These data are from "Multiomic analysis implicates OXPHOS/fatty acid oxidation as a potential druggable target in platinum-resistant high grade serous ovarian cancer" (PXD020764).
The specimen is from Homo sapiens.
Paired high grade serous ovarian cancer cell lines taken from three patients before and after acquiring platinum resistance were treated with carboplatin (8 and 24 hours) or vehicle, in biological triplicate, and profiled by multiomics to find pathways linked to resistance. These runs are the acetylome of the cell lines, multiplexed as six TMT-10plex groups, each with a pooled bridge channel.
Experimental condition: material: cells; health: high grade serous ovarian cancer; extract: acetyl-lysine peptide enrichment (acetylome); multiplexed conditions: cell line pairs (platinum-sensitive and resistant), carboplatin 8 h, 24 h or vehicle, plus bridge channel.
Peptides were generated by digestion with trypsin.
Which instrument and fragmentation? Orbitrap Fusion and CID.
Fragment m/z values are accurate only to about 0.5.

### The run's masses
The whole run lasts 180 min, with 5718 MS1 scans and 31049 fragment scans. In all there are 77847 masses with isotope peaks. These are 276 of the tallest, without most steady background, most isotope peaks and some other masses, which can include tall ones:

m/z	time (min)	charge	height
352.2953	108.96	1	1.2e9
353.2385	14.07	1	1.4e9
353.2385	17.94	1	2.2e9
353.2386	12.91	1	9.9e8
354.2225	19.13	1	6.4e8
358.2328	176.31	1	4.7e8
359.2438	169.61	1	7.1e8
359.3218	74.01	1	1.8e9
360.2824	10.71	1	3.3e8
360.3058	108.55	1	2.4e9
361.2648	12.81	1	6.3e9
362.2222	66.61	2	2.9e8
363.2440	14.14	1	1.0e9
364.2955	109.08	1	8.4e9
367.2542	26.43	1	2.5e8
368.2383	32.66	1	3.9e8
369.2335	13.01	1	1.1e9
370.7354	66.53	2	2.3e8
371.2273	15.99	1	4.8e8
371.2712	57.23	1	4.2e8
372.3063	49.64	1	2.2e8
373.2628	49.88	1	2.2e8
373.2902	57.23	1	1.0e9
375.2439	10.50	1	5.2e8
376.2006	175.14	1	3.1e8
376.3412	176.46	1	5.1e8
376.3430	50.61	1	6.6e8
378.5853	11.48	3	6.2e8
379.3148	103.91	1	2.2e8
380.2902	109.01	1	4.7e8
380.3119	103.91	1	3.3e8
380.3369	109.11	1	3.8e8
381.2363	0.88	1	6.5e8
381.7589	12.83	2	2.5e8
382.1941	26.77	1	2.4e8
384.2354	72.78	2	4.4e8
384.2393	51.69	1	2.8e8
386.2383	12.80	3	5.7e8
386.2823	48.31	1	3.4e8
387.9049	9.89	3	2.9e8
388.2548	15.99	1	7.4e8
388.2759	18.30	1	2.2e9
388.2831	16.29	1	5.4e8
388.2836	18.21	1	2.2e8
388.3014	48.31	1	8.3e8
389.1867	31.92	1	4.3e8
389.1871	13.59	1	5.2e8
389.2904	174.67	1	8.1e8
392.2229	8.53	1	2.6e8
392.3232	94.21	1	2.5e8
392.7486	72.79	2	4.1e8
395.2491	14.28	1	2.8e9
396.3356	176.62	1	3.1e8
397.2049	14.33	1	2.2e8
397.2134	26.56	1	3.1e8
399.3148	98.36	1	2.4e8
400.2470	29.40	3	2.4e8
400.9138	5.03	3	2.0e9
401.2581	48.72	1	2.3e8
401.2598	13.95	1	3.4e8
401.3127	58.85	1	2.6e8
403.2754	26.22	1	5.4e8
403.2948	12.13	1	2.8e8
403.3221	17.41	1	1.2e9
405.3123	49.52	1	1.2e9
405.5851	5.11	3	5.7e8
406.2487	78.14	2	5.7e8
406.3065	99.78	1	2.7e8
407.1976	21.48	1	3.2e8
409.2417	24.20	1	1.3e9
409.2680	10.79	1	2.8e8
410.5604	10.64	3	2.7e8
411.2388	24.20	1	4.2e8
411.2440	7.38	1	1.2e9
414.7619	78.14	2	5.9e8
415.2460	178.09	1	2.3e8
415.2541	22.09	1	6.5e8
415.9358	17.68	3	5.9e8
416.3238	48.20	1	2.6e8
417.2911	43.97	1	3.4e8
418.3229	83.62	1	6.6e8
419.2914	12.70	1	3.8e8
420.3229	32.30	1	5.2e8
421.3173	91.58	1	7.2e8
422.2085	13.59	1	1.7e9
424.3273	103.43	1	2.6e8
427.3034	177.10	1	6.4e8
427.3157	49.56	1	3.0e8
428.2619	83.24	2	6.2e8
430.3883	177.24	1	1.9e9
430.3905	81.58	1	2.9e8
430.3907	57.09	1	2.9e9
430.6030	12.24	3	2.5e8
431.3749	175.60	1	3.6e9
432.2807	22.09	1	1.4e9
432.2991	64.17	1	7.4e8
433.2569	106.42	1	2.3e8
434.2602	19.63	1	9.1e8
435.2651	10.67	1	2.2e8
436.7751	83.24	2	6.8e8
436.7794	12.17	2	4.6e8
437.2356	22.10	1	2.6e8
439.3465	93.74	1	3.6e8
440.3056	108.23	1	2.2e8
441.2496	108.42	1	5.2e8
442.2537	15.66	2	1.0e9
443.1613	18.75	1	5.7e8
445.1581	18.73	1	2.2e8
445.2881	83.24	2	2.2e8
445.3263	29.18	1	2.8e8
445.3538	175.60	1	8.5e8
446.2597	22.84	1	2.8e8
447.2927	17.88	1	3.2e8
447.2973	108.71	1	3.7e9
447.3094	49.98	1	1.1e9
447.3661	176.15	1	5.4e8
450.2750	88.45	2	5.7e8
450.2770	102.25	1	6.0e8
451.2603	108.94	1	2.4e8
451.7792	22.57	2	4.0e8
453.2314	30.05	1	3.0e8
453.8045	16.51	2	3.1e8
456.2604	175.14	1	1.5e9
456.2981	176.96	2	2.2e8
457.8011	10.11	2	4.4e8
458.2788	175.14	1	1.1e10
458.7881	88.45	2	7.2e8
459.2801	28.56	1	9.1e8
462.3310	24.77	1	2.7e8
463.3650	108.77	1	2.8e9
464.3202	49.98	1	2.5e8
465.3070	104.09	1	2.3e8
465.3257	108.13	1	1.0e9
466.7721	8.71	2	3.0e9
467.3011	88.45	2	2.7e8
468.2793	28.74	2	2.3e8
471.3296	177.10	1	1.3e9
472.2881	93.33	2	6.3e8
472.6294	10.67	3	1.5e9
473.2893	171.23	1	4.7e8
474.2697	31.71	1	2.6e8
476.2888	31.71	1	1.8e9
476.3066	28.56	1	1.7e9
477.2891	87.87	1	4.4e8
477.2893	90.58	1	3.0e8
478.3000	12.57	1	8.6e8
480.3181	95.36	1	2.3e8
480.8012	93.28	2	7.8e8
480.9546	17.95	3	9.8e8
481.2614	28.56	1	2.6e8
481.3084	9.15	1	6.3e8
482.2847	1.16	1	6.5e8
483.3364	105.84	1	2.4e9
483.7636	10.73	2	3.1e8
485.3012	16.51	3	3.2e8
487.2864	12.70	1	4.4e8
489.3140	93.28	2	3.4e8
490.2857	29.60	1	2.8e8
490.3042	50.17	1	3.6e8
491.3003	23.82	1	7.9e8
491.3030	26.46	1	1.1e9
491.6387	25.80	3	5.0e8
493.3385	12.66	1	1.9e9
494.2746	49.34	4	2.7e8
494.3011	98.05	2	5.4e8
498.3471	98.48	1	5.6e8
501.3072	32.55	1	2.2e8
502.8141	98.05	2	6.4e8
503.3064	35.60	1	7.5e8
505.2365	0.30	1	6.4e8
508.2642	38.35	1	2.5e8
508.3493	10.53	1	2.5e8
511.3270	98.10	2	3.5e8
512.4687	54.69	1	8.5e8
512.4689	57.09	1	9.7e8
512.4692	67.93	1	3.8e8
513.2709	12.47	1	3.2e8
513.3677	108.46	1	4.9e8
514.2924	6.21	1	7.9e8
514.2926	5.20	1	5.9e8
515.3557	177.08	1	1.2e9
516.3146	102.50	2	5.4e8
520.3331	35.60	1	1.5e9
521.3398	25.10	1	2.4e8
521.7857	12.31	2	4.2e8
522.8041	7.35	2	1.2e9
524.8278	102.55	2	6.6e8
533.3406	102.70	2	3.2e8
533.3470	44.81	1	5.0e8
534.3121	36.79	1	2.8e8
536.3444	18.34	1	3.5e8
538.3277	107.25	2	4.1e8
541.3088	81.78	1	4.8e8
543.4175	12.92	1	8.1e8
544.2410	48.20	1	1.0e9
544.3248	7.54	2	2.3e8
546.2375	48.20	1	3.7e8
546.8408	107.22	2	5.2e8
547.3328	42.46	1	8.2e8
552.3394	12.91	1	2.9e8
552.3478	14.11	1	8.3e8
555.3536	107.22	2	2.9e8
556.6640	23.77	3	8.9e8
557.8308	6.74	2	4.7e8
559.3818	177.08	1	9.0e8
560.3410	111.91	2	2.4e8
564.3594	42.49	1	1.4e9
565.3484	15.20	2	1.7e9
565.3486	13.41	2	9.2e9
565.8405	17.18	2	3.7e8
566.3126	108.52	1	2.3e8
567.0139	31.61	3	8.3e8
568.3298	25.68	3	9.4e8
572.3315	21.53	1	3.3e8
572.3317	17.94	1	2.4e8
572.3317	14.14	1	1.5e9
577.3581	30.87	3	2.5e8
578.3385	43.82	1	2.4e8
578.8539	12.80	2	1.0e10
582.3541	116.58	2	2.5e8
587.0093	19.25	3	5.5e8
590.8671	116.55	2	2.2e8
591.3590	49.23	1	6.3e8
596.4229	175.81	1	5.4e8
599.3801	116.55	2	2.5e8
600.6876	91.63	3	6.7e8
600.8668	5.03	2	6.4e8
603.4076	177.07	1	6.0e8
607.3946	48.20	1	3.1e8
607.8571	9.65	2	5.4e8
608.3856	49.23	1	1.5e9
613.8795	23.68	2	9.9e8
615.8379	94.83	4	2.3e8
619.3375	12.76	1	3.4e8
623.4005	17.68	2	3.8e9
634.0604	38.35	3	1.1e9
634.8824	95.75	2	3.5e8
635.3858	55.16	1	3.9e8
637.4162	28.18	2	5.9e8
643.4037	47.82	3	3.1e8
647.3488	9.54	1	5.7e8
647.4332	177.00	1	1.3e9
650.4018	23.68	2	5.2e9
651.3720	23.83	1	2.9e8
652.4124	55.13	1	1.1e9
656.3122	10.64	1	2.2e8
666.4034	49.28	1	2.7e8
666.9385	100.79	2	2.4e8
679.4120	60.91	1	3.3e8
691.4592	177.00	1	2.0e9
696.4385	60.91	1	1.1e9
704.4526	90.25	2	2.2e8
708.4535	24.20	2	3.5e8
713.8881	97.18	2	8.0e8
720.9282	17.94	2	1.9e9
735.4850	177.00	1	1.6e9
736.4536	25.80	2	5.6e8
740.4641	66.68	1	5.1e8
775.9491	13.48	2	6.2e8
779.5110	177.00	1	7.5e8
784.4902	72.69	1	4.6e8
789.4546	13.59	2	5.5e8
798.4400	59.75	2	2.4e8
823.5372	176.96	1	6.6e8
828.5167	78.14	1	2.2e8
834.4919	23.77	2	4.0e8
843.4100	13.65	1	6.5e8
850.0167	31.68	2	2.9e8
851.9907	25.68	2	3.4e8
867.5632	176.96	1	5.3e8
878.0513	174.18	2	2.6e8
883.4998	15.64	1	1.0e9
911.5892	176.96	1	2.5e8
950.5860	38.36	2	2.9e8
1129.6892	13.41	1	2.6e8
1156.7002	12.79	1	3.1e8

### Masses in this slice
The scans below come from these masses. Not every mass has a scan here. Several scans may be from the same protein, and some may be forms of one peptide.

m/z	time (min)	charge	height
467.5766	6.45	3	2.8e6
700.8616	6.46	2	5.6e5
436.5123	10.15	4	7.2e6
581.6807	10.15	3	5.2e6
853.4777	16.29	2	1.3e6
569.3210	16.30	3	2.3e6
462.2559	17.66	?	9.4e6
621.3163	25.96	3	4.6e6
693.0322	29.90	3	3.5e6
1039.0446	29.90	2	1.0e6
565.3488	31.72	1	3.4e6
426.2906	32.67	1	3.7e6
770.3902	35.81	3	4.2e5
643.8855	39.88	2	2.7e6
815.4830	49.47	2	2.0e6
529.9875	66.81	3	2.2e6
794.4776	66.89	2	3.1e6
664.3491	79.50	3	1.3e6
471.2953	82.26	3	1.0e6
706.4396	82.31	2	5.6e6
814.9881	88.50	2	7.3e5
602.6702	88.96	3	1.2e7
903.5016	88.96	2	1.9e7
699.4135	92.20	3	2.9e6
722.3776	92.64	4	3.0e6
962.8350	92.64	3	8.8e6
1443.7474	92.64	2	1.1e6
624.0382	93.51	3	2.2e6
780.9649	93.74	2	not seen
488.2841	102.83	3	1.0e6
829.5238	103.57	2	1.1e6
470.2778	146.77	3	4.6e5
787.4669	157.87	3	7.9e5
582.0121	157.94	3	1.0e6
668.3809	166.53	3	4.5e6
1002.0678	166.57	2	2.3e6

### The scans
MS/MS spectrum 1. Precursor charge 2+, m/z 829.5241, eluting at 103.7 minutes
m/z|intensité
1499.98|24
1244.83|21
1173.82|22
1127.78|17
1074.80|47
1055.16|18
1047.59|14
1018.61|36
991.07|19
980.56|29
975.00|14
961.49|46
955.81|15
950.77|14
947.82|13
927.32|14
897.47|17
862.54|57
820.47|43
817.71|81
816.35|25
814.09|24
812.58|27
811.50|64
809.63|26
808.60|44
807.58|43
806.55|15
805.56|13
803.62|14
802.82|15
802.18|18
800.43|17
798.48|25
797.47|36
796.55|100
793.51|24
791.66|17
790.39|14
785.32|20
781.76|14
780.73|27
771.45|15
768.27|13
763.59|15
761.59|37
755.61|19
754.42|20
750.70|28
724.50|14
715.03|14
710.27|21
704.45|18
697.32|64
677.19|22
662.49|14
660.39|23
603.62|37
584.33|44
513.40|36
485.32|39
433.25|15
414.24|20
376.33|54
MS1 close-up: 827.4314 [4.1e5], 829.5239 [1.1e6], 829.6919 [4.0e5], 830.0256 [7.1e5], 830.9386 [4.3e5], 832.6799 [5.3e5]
Leading candidate: (+229.16)-ALAVLVTTFHK(+229.16)
Match confidence: firm
Peak identities:
ion	m/z
y1	376.33
b2	414.24
b3	485.32
y2	513.40
b4	584.33
y3	660.39
b5	697.32
y4	761.59
b6	796.55
b6 isotope	797.47
parent-18(2+)	820.47
y5	862.54
b7	897.47
y6	961.49
b8-18	980.56
y7	1074.80
b9-18	1127.78
y8	1173.82
y9	1244.83

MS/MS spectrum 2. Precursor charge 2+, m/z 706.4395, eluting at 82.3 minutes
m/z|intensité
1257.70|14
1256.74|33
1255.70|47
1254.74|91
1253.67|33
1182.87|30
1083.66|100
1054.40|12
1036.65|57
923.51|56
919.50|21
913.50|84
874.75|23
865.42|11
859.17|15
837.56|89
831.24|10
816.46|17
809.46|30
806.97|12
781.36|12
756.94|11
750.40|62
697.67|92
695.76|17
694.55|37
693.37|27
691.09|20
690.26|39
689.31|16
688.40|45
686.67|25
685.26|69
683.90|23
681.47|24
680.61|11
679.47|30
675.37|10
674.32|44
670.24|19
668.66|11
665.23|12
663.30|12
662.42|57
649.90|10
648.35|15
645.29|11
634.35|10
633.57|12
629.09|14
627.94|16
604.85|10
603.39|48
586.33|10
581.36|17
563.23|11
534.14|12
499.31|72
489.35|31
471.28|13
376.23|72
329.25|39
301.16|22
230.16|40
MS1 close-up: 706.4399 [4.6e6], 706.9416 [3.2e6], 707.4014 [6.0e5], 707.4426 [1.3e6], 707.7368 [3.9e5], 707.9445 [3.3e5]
Leading candidate: (+229.16)-VK(+42.01)YFNIK(+229.16)
Match confidence: firm
Peak identities:
ion	m/z
a1	301.16
b1	329.25
y1	376.23
a2 or y2-18	471.28
y2	489.35
b2	499.31
y3-17	586.33
y3	603.39
b3-17	645.29
b3	662.42
b3 isotope	663.30
parent-18(2+)	697.67
y4	750.40
b4	809.46
y5	913.50
b5	923.51
b6	1036.65
y6	1083.66

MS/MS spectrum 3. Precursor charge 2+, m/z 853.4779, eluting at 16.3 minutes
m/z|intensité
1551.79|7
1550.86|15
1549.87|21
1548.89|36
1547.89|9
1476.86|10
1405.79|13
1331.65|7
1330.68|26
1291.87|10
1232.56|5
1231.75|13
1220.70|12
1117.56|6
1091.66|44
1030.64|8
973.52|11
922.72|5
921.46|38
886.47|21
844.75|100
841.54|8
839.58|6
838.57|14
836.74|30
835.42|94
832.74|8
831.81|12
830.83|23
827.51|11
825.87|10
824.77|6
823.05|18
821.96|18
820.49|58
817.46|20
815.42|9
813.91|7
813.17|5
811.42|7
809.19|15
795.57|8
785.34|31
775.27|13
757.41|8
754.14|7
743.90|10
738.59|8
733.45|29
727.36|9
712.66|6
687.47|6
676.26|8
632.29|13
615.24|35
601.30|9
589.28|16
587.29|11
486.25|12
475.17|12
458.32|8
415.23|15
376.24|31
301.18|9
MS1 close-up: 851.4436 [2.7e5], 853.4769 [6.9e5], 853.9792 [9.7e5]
Leading candidate: (+229.16)-ANAEK(+42.01)TSGSNVK(+229.16)
Match confidence: firm
Peak identities:
ion	m/z
b1	301.18
y1	376.24
b2	415.23
b3	486.25
a4	587.29
y3	589.28
b4	615.24
y4	676.26
y5	733.45
a5	757.41
b5	785.34
y6	820.49
parent-18(2+)	844.75
b6	886.47
y7	921.46
b7	973.52
b8	1030.64
y8	1091.66
b9	1117.56
y9	1220.70
b10	1231.75
b10 isotope	1232.56
b11	1330.68
b11 isotope	1331.65
y11	1405.79

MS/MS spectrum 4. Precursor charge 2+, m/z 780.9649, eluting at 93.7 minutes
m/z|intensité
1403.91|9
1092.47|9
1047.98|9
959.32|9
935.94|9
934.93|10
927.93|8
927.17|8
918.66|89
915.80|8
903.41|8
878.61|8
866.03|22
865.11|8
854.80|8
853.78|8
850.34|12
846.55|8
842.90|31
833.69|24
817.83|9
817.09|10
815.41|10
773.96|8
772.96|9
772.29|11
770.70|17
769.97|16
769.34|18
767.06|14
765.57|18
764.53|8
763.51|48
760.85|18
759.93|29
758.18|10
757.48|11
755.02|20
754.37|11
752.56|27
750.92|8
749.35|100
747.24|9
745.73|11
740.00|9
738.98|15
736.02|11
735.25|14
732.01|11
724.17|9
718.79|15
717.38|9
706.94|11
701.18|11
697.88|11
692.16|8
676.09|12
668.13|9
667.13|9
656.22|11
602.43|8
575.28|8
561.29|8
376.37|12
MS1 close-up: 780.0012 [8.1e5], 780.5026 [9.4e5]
Leading candidate: (+229.16)-AGDEK(+229.16)PEK(+229.16)
Match confidence: good
Peak identities:
ion	m/z
y1	376.37
parent-18(2+)	772.29

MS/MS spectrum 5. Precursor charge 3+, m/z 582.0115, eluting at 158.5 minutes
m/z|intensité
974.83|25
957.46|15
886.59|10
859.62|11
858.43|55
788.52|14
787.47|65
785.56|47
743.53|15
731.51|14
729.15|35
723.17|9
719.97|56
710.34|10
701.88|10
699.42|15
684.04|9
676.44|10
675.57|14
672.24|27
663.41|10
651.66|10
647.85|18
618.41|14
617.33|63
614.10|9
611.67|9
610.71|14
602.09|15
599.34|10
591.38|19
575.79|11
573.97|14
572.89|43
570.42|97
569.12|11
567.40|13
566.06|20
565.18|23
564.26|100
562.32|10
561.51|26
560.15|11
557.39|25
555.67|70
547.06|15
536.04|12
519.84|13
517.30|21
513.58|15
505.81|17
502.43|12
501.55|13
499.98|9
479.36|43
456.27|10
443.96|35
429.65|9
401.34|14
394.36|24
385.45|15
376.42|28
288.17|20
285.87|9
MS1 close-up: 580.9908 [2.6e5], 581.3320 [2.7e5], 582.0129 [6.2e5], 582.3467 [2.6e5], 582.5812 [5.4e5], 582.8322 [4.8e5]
Leading candidate: (+229.16)-LLTWDVK(+42.01)DTLLR
Match confidence: firm
Peak identities:
ion	m/z
y2	288.17
y6(2+)	394.36
y3	401.34
y7(2+)	443.96
b2	456.27
b6(2+)	479.36
y8(2+)	501.55
b3	557.39
b7(2+)	564.26
y5-18	599.34
y5	617.33
y5 isotope	618.41
y11(2+)	701.88
b10-18(2+)	719.97
b10(2+)	729.15
b4	743.53
b11(2+)	785.56
y6	787.47
y6 isotope	788.52
b5	858.43
b5 isotope	859.62
y7	886.59
b6	957.46

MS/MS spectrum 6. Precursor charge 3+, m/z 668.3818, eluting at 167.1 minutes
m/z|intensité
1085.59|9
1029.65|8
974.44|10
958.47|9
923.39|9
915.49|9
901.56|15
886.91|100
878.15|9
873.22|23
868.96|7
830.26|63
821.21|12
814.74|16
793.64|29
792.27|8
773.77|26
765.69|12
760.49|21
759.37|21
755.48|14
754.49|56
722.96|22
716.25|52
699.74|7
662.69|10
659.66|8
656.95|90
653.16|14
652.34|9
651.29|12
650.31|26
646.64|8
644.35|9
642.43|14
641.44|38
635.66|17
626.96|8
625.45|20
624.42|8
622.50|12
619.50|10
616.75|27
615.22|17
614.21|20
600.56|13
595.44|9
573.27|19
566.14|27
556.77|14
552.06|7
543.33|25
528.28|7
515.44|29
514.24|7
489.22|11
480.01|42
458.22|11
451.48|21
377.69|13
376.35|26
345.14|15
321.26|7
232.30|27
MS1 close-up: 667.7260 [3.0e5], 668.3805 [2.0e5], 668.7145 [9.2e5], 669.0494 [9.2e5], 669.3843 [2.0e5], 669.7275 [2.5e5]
Leading candidate: (+229.16)-GQLLIFGATNWDLIGR
Match confidence: firm
Peak identities:
ion	m/z
b4(2+)	321.26
y3	345.14
y4	458.22
b7(2+)	480.01
y9-18(2+)	514.24
b8(2+)	515.44
b3	528.28
y10(2+)	552.06
b9-18(2+)	556.77
b9(2+)	566.14
y5	573.27
b4-17	624.42
y11(2+)	625.45
b4	641.44
b4 isotope	642.43
parent-18(3+)	662.69
b11(2+)	716.25
b5	754.49
b5 isotope	755.48
y6	759.37
b13(2+)	830.26
b14(2+)	886.91
b6	901.56
b15(2+)	915.49
b7	958.47
y8	974.44
b8	1029.65

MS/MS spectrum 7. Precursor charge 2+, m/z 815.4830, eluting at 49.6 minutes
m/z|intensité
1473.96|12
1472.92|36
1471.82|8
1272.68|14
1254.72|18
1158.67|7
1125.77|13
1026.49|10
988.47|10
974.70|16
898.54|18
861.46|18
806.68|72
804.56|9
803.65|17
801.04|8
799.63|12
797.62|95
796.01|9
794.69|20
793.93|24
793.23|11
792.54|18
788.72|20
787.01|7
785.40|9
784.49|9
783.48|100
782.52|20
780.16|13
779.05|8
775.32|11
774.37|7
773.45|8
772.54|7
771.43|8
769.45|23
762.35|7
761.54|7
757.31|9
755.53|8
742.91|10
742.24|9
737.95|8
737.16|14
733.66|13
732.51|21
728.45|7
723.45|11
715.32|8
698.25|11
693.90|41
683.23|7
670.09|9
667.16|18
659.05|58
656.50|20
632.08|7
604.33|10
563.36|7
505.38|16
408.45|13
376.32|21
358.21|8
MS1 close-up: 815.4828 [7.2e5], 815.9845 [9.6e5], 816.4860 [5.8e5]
Leading candidate: (+229.16)-LEK(+42.01)QQQDLK(+229.16)
Match confidence: tentative
Peak identities:
ion	m/z
y1	376.32
y3	604.33
y4-17	715.32
y4	732.51
parent-18(2+)	806.68
b5	898.54
y6	988.47
b6	1026.49
y7	1158.67
b8	1254.72

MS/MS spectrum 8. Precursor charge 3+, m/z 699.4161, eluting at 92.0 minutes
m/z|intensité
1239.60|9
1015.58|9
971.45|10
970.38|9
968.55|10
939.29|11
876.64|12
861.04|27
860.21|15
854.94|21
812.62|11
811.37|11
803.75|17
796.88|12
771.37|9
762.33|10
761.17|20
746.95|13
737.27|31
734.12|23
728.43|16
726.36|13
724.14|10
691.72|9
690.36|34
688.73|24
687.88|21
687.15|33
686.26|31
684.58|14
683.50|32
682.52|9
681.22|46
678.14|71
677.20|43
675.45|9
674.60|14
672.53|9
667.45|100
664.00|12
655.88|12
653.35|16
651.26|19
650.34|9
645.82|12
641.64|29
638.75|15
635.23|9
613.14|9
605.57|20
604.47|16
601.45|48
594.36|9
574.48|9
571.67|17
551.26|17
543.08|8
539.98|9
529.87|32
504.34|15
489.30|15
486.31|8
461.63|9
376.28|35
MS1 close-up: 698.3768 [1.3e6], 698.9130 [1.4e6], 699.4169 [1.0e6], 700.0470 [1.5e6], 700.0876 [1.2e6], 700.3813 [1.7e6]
Leading candidate: (+229.16)-GVVQLFNAVQK(+42.01)HQK(+229.16)
Match confidence: firm
Peak identities:
ion	m/z
y1	376.28
y2	504.34
b8(2+)	529.87
y9(2+)	686.26
b5	726.36
b11(2+)	728.43
b12(2+)	796.88
y4	811.37
b13(2+)	861.04

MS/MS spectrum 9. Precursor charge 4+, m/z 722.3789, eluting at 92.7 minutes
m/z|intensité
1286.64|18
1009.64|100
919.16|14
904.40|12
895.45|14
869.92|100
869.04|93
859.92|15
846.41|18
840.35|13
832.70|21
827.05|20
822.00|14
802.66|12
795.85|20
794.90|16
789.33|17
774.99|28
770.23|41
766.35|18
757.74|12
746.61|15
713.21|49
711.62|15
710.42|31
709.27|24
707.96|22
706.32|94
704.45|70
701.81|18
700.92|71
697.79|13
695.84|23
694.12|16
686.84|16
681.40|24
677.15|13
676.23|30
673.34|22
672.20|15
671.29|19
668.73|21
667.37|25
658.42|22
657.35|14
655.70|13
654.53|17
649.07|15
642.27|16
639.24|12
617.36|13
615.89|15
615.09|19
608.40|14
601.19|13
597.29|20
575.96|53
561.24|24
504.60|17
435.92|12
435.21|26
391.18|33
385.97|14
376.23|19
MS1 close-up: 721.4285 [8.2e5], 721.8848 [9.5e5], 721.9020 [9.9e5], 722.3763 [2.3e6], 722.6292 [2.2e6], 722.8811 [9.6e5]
Leading candidate: (+229.16)-VDK(+42.01)GVVPLAGTDGETTTQGLDGLSER
Match confidence: firm
Peak identities:
ion	m/z
y3	391.18
b6(2+)	435.21
y5	561.24
b9(2+)	575.96
b3-17	597.29
b4	671.29
y6	676.23
y6 isotope	677.15
b5	770.23
y7	789.33
y16(2+)	840.35
y8	846.41
y17(2+)	869.04
y18(2+)	904.40
y20(2+)	1009.64

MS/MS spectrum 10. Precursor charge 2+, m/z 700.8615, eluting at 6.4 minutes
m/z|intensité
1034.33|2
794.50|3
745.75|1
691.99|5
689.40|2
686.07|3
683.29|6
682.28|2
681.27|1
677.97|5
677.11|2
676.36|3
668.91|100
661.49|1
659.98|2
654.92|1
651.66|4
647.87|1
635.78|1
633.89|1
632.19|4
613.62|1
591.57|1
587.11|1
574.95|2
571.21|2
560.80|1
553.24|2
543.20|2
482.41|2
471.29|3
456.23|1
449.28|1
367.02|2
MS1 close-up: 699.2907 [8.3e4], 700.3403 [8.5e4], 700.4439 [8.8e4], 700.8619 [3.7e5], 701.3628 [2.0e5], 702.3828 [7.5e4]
Leading candidate: (+229.16)-HGEK(+42.01)APM(+15.99)TSR
Match confidence: good
Peak identities:
ion	m/z
y6-18	659.98
b5	794.50

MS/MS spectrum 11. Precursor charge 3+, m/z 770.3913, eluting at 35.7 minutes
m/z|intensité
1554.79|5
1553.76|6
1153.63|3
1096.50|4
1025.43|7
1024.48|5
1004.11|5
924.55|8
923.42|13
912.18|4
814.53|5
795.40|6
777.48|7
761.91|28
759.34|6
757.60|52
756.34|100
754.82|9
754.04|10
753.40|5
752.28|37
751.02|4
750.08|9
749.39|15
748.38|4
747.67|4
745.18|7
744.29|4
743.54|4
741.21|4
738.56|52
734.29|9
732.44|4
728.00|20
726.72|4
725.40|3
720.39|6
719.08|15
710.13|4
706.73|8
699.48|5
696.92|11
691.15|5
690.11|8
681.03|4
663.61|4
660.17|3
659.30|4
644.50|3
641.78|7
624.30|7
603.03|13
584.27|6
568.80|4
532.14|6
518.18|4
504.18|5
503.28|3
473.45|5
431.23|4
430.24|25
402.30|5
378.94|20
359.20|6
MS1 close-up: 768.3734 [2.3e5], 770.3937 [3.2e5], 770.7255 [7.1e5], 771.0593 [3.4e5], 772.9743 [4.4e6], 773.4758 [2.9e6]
Leading candidate: (+229.16)-EAPGPNGATEEDGVPSK(+42.01)VQR
Match confidence: firm
Peak identities:
ion	m/z
b1	359.20
y6(2+)	378.94
b2	430.24
b2 isotope	431.23
b4	584.27
b11(2+)	641.78
y5	659.30
b12(2+)	699.48
b13-18(2+)	719.08
b13(2+)	728.00
y6	756.34
y14(2+)	757.60
b6	795.40
b8	923.42
b8 isotope	924.55
b18(2+)	1004.11
b9	1024.48
b10	1153.63
b14	1553.76
b14 isotope	1554.79

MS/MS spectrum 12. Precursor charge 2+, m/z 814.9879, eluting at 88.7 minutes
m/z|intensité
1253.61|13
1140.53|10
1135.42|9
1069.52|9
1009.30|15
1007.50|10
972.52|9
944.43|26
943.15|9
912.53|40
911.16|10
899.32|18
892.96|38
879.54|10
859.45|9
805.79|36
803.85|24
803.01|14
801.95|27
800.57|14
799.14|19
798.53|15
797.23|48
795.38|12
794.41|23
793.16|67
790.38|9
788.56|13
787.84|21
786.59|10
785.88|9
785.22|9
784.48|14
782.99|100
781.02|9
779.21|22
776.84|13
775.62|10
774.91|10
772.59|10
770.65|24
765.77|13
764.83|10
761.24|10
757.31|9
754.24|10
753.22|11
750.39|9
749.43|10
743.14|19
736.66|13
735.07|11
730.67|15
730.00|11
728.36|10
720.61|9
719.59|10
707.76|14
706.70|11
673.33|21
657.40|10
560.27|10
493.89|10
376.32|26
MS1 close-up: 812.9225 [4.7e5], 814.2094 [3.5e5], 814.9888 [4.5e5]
Leading candidate: (+229.16)-YTYLEK(+42.01)AIK(+229.16)
Match confidence: good
Peak identities:
ion	m/z
y1	376.32
b3	657.40
y4	730.67
b4	770.65
parent-18(2+)	805.79
y5	859.45
y6	972.52
b6	1069.52
b7	1140.53
b8	1253.61

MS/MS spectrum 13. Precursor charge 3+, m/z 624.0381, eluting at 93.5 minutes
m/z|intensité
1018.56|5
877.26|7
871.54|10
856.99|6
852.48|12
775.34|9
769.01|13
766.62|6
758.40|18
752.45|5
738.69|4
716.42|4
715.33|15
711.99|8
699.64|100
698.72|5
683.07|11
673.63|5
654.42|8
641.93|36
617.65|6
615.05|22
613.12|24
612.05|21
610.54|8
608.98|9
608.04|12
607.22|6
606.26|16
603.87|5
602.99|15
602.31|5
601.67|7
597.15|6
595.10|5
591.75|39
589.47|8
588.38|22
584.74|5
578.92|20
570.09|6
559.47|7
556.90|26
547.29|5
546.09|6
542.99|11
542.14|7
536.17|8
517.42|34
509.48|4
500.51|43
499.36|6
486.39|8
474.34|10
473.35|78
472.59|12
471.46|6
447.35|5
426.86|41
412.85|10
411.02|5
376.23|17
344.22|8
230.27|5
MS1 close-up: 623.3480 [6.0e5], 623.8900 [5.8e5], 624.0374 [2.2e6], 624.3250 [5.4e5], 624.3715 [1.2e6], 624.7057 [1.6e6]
Leading candidate: (+229.16)-IQPFHFIK(+42.01)DPK(+229.16)
Match confidence: firm
Peak identities:
ion	m/z
y1	376.23
b5(2+)	426.86
y2	473.35
y2 isotope	474.34
b6(2+)	500.51
b7(2+)	556.90
y3	588.38
y3 isotope	589.47
b8(2+)	641.93
b9(2+)	699.64
b4	715.33
b4 isotope	716.42
y4	758.40
b5	852.48
y5	871.54
y6	1018.56

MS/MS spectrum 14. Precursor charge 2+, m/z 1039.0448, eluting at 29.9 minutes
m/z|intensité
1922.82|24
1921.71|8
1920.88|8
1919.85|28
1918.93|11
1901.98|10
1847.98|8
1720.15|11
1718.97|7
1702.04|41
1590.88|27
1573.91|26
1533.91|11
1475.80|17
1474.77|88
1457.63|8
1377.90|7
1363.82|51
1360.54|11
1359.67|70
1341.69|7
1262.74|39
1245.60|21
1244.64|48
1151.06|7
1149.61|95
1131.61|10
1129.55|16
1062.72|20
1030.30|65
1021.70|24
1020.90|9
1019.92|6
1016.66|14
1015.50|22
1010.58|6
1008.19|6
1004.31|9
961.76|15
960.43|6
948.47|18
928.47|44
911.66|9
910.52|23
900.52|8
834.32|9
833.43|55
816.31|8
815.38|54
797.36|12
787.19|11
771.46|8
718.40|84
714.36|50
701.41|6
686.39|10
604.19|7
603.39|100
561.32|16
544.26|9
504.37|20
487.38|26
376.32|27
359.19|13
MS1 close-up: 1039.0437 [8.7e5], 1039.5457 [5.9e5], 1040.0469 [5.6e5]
Leading candidate: (+229.16)-EQGK(+42.01)TISNDDDVQK(+229.16)
Match confidence: firm
Peak identities:
ion	m/z
b1	359.19
y1	376.32
b2	487.38
y2	504.37
b3	544.26
y3	603.39
y3 isotope	604.19
a4	686.39
y4-17	701.41
b4	714.36
y4	718.40
b5-18	797.36
b5	815.38
b5 isotope	816.31
y5	833.43
y5 isotope	834.32
a6	900.52
b6-18	910.52
b6	928.47
y6	948.47
b7	1015.50
b7 isotope	1016.66
parent-18(2+)	1030.30
y7	1062.72
b8	1129.55
y8-18	1131.61
y8	1149.61
b9	1244.64
b9 isotope	1245.60
y9	1262.74
b10-18	1341.69
b10	1359.67
b10 isotope	1360.54
y10	1363.82
b11-17	1457.63
b11	1474.77
b11 isotope	1475.80
y11	1533.91
b12 or y12-17	1573.91
y12	1590.88
b13	1702.04
y13	1718.97

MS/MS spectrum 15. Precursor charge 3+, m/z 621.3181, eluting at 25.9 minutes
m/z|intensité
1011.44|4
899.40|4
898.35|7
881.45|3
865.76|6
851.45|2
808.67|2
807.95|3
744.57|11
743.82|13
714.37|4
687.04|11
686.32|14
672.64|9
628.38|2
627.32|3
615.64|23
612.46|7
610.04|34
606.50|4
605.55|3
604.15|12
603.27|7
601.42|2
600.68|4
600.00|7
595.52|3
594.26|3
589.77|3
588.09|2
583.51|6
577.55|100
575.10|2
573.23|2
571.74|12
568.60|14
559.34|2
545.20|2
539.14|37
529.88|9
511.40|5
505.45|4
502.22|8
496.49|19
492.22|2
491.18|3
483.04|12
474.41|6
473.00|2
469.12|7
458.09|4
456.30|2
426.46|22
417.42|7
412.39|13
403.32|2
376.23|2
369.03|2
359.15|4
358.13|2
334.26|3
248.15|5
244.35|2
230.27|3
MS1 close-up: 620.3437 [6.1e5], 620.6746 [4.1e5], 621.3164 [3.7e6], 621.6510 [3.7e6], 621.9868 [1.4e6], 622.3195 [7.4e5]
Leading candidate: (+229.16)-NIK(+42.01)SHLGNVHDQDN
Match confidence: firm
Peak identities:
ion	m/z
y2	248.15
y3-17	359.15
y3	376.23
b9(3+) or y7-18(2+)	412.39
b5(2+)	426.46
b6(2+)	483.04
y4	491.18
b11(3+)	496.49
b7(2+)	511.40
b12(3+)	539.14
b8(2+)	568.60
b13(3+)	577.55
parent-18(3+)	615.64
b3	627.32
b10(2+)	686.32
b4	714.37
b11(2+)	743.82
b12(2+)	807.95
b5	851.45
y8	898.35
y8 isotope	899.40
y9	1011.44

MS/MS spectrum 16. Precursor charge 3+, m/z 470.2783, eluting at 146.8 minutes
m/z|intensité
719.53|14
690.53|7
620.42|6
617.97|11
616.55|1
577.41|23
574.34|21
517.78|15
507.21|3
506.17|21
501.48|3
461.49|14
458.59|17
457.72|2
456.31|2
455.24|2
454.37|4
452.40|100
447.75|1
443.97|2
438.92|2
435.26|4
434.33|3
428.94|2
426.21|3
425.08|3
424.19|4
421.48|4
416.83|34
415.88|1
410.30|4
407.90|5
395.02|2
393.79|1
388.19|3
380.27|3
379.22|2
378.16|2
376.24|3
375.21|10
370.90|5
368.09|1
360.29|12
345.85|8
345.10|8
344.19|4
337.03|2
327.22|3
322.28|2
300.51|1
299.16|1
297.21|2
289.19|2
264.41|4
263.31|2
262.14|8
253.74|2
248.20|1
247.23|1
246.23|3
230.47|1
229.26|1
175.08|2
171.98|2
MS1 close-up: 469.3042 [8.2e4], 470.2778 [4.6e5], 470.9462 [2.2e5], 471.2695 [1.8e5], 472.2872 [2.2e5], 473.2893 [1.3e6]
Leading candidate: (+229.16)-TAAFVLAMLSR
Match confidence: firm
Peak identities:
ion	m/z
y2	262.14
y6(2+)	345.85
b5(2+)	360.29
y3	375.21
y3 isotope	376.24
b6(2+)	416.83
b7(2+)	452.40
y4	506.17
y4 isotope	507.21
b8(2+)	517.78
b9(2+)	574.34
y5	577.41
b10(2+)	617.97
b4	620.42
y6	690.53
b5	719.53

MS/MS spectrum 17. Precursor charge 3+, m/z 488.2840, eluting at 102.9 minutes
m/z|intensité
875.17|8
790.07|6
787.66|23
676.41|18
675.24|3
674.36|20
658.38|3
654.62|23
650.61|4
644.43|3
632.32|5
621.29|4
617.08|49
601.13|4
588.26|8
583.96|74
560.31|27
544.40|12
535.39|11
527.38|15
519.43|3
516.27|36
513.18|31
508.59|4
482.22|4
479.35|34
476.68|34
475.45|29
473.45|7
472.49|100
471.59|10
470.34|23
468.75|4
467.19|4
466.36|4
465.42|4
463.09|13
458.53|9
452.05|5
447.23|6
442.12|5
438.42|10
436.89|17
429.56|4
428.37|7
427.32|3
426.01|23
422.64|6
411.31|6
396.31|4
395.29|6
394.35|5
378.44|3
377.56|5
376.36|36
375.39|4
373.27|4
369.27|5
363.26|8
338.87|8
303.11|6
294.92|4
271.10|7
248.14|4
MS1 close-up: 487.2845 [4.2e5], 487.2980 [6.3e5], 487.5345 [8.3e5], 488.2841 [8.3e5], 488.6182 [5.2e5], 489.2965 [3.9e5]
Leading candidate: (+229.16)-LLAFLYSGGHR
Match confidence: firm
Peak identities:
ion	m/z
y6(2+)	338.87
y3	369.27
y7(2+)	395.29
y4	426.01
a2	428.37
b2-18	438.42
y8(2+)	468.75
y5	513.18
b3	527.38
b4	674.36
b4 isotope	675.24
y6	676.41
b5	787.66

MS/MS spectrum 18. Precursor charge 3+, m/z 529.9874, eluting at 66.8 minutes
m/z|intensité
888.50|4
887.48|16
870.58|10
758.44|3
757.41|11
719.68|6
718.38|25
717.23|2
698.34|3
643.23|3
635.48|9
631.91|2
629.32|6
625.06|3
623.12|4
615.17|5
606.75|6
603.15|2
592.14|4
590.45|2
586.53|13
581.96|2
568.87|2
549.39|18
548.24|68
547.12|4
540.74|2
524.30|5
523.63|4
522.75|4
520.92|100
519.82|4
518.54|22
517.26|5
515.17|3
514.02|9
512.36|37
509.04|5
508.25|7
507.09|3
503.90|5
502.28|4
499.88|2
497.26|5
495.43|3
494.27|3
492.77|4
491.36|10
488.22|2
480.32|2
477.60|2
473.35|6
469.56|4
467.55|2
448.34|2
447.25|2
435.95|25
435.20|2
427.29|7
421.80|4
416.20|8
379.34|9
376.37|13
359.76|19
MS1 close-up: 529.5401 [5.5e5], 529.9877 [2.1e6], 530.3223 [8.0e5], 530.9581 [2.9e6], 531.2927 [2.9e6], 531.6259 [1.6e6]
Leading candidate: (+229.16)-SVLNNLK(+42.01)GDK(+229.16)
Match confidence: firm
Peak identities:
ion	m/z
y4(2+)	359.76
y1	376.37
b5(2+)	379.34
b2 or y5(2+)	416.20
b6(2+)	435.95
y2	491.36
b7(2+)	520.92
y3	548.24
y4	718.38
b5	757.41
b5 isotope	758.44
b6	870.58

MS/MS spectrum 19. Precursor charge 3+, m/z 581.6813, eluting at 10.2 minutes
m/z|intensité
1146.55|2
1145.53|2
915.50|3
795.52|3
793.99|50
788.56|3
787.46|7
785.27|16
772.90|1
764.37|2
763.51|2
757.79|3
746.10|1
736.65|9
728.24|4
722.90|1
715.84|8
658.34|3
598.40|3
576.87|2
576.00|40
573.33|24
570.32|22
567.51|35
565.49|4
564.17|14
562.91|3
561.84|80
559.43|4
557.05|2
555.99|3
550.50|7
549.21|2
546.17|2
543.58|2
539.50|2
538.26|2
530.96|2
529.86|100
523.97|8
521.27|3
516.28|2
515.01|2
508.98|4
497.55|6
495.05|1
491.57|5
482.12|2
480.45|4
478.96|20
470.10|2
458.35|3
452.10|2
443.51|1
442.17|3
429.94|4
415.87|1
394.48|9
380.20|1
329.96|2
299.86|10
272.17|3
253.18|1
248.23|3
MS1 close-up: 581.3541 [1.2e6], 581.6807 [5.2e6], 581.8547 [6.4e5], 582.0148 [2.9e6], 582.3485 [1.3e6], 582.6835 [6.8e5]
Leading candidate: (+229.16)-K(+229.16)AEATGEK(+42.01)RPR
Match confidence: firm
Peak identities:
ion	m/z
y2	272.17
y4(2+)	299.86
b3(2+)	394.48
b4(2+)	429.94
y8(2+)	478.96
b5(2+)	480.45
b6(2+)	508.98
a1	559.43
b7-18(2+)	564.17
b7(2+)	573.33
parent-18(3+)	576.00
y4	598.40
b9(2+)	736.65
b10(2+)	785.27
b3	787.46
b3 isotope	788.56

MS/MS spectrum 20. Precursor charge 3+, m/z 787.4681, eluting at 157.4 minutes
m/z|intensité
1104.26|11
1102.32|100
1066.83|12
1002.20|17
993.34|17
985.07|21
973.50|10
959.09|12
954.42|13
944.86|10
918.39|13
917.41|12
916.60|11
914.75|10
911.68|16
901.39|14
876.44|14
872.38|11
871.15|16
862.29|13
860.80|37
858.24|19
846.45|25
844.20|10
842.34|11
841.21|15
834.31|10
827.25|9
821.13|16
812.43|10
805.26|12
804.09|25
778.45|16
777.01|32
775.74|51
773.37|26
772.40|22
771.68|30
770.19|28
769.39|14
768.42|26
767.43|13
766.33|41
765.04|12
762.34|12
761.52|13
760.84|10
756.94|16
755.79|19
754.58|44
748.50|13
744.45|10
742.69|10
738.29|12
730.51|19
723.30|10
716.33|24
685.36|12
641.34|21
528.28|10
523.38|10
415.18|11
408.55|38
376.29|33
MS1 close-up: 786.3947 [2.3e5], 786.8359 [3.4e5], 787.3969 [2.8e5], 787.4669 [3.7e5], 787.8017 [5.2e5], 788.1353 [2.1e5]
Relative to scan 6, the neutral mass is about 357.26 Da heavier. The peaks in common include scan 6's b3, b4 and b5. Moved by the same mass, divided by the ion's charge: that scan's y10(2+) to 730.51 (y11(2+) here), y11(2+) to 804.09 (y12(2+) here).
Leading candidate: (+229.16)-GQLLIFGATNWDLIGRK(+229.16)
Match confidence: firm
Peak identities:
ion	m/z
y1	376.29
y5(2+)	408.55
b2	415.18
b3	528.28
b4	641.34
y11(2+)	730.51
b5	754.58
b12(2+)	773.37
y12(2+)	804.09
y13(2+)	860.80
y15(2+)	973.50
b16(2+)	993.34

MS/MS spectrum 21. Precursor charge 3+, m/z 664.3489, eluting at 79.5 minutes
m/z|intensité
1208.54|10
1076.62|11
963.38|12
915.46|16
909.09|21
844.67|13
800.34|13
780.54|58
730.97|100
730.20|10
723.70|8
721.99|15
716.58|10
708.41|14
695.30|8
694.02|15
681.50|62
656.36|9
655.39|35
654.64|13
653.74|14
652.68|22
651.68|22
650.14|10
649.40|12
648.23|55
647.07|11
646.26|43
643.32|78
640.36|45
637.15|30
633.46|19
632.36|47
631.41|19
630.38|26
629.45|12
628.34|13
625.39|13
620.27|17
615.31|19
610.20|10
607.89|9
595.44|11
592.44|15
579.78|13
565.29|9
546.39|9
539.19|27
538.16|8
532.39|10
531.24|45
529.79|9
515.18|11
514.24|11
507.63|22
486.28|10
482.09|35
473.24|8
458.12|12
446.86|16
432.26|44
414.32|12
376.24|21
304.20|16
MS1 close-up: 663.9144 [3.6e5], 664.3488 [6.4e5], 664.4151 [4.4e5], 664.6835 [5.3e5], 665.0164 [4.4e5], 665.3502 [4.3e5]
Leading candidate: (+229.16)-VVDSM(+15.99)DALDK(+42.01)VVQER
Match confidence: firm
Peak identities:
ion	m/z
y2	304.20
y3	432.26
b7-18(2+)	473.24
b7(2+)	482.09
y4-17	514.24
b8-18(2+)	529.79
y4	531.24
y4 isotope	532.39
y10(2+)	607.89
y5 or b4	630.38
y11(2+) or b10(2+)	681.50
b11-18(2+)	721.99
b11(2+)	730.97
b12(2+)	780.54
y6	800.34
b13(2+)	844.67
b14(2+)	909.09
y7	915.46
b8	1076.62

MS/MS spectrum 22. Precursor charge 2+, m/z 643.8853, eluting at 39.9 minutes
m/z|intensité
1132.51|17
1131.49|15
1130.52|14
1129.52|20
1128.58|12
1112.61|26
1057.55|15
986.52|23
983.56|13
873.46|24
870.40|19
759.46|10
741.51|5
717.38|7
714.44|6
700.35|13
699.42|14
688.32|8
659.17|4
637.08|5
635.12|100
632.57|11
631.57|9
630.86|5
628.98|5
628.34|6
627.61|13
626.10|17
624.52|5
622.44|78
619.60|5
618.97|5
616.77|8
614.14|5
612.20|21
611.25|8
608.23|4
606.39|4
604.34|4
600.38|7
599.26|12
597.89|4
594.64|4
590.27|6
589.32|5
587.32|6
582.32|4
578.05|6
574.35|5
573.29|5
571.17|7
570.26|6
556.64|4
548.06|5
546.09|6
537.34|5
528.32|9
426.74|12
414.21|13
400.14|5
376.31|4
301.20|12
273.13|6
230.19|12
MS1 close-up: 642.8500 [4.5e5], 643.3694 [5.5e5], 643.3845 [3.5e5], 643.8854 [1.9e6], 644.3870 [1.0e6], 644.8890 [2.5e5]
Leading candidate: (+229.16)-ALNATK(+42.01)LER
Match confidence: firm
Peak identities:
ion	m/z
a1	273.13
b1	301.20
y3-17	400.14
b2	414.21
b3	528.32
y4-17	570.26
b4-17	582.32
y4	587.32
b4	599.26
parent-18(2+)	635.12
y5	688.32
y6	759.46
b6	870.40
y7	873.46
b7	983.56
y8	986.52
b8	1112.61

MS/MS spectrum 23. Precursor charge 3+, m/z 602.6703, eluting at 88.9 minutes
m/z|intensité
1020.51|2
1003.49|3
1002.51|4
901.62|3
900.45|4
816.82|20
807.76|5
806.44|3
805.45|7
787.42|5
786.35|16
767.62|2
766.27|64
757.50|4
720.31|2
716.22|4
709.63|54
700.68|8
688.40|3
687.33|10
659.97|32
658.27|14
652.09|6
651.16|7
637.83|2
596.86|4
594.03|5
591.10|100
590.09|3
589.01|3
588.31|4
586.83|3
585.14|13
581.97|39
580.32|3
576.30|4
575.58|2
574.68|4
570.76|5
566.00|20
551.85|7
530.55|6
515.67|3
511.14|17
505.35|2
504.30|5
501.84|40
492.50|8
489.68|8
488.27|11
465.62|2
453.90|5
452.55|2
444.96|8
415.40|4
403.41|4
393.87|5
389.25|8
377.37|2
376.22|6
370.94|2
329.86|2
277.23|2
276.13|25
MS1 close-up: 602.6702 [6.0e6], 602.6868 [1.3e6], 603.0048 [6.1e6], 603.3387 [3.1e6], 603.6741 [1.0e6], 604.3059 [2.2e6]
Leading candidate: (+229.16)-AVDDGVNTFK(+42.01)VLTR
Match confidence: firm
Peak identities:
ion	m/z
y2	276.13
y3	389.25
y7(2+)	453.90
y4	488.27
y8(2+)	511.14
b9-18(2+)	566.00
y5	658.27
b10(2+)	659.97
b5	687.33
b5 isotope	688.40
b11(2+)	709.63
b12(2+)	766.27
b6	786.35
y6	805.45
y6 isotope	806.44
b13(2+)	816.82
b7	900.45
b7 isotope	901.62
y8	1020.51

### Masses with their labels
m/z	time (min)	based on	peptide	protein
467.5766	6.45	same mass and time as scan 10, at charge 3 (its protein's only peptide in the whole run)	(+229.16)-HGEK(+42.01)APM(+15.99)TSR	SP100 (rests on one peptide)
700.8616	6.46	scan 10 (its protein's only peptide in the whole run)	(+229.16)-HGEK(+42.01)APM(+15.99)TSR	SP100 (rests on one peptide)
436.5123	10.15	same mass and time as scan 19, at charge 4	(+229.16)-K(+229.16)AEATGEK(+42.01)RPR	HMGA2
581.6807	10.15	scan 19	(+229.16)-K(+229.16)AEATGEK(+42.01)RPR	HMGA2
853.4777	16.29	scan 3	(+229.16)-ANAEK(+42.01)TSGSNVK(+229.16)	ATP5F1E
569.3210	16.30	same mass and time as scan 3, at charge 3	(+229.16)-ANAEK(+42.01)TSGSNVK(+229.16)	ATP5F1E
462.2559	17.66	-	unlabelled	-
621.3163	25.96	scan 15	(+229.16)-NIK(+42.01)SHLGNVHDQDN	PCNP
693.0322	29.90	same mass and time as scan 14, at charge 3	(+229.16)-EQGK(+42.01)TISNDDDVQK(+229.16)	NCOA3
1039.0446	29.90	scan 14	(+229.16)-EQGK(+42.01)TISNDDDVQK(+229.16)	NCOA3
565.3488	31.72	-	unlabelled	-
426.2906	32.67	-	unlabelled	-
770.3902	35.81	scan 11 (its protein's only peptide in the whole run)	(+229.16)-EAPGPNGATEEDGVPSK(+42.01)VQR	PCYT1A (rests on one peptide)
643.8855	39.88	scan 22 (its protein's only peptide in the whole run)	(+229.16)-ALNATK(+42.01)LER	DCAF13 (rests on one peptide)
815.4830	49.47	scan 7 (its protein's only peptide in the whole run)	(+229.16)-LEK(+42.01)QQQDLK(+229.16) (uncertain)	ASGR2, if the peptide is right (rests on one peptide)
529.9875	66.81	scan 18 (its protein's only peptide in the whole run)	(+229.16)-SVLNNLK(+42.01)GDK(+229.16)	GTF2E1 (rests on one peptide)
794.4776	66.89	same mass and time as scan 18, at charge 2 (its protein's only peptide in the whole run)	(+229.16)-SVLNNLK(+42.01)GDK(+229.16)	GTF2E1 (rests on one peptide)
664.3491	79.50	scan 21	(+229.16)-VVDSM(+15.99)DALDK(+42.01)VVQER	MRPL47
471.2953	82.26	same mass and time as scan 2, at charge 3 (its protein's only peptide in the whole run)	(+229.16)-VK(+42.01)YFNIK(+229.16)	TXNRD2 (rests on one peptide)
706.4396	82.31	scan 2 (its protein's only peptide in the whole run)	(+229.16)-VK(+42.01)YFNIK(+229.16)	TXNRD2 (rests on one peptide)
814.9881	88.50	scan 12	(+229.16)-YTYLEK(+42.01)AIK(+229.16)	USP7
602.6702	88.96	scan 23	(+229.16)-AVDDGVNTFK(+42.01)VLTR	CCT8
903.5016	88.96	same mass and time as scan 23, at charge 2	(+229.16)-AVDDGVNTFK(+42.01)VLTR	CCT8
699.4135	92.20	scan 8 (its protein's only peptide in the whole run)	(+229.16)-GVVQLFNAVQK(+42.01)HQK(+229.16)	RRP15 (rests on one peptide)
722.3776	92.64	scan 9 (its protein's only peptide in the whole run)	(+229.16)-VDK(+42.01)GVVPLAGTDGETTTQGLDGLSER	ALDOC (rests on one peptide)
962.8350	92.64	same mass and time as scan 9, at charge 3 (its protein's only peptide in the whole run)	(+229.16)-VDK(+42.01)GVVPLAGTDGETTTQGLDGLSER	ALDOC (rests on one peptide)
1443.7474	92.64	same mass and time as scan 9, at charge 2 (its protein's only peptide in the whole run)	(+229.16)-VDK(+42.01)GVVPLAGTDGETTTQGLDGLSER	ALDOC (rests on one peptide)
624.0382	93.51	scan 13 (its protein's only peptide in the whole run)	(+229.16)-IQPFHFIK(+42.01)DPK(+229.16)	FBXO22 (rests on one peptide)
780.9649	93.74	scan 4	(+229.16)-AGDEK(+229.16)PEK(+229.16)	PCNP
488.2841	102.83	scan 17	(+229.16)-LLAFLYSGGHR	CHD1L
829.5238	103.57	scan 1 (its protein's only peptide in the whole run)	(+229.16)-ALAVLVTTFHK(+229.16)	S100A2 (rests on one peptide)
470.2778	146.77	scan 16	(+229.16)-TAAFVLAMLSR	DDX19A (or a close relative)
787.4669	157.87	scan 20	(+229.16)-GQLLIFGATNWDLIGRK(+229.16)	RCC2
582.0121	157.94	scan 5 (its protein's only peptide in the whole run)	(+229.16)-LLTWDVK(+42.01)DTLLR	HDHD3 (rests on one peptide)
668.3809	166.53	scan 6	(+229.16)-GQLLIFGATNWDLIGR	RCC2
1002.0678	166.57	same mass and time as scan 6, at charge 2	(+229.16)-GQLLIFGATNWDLIGR	RCC2

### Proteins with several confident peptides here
- Scans 4 and 15: 2 peptides of PEST proteolytic signal-containing nuclear protein (PCNP, Q8WW12). These scans cover residues 6-13 and 165-178 of its 178 residues.
- Scans 6 and 20: 2 peptides of Protein RCC2 (RCC2, Q9P258). These scans cover residues 104-120 of its 522 residues.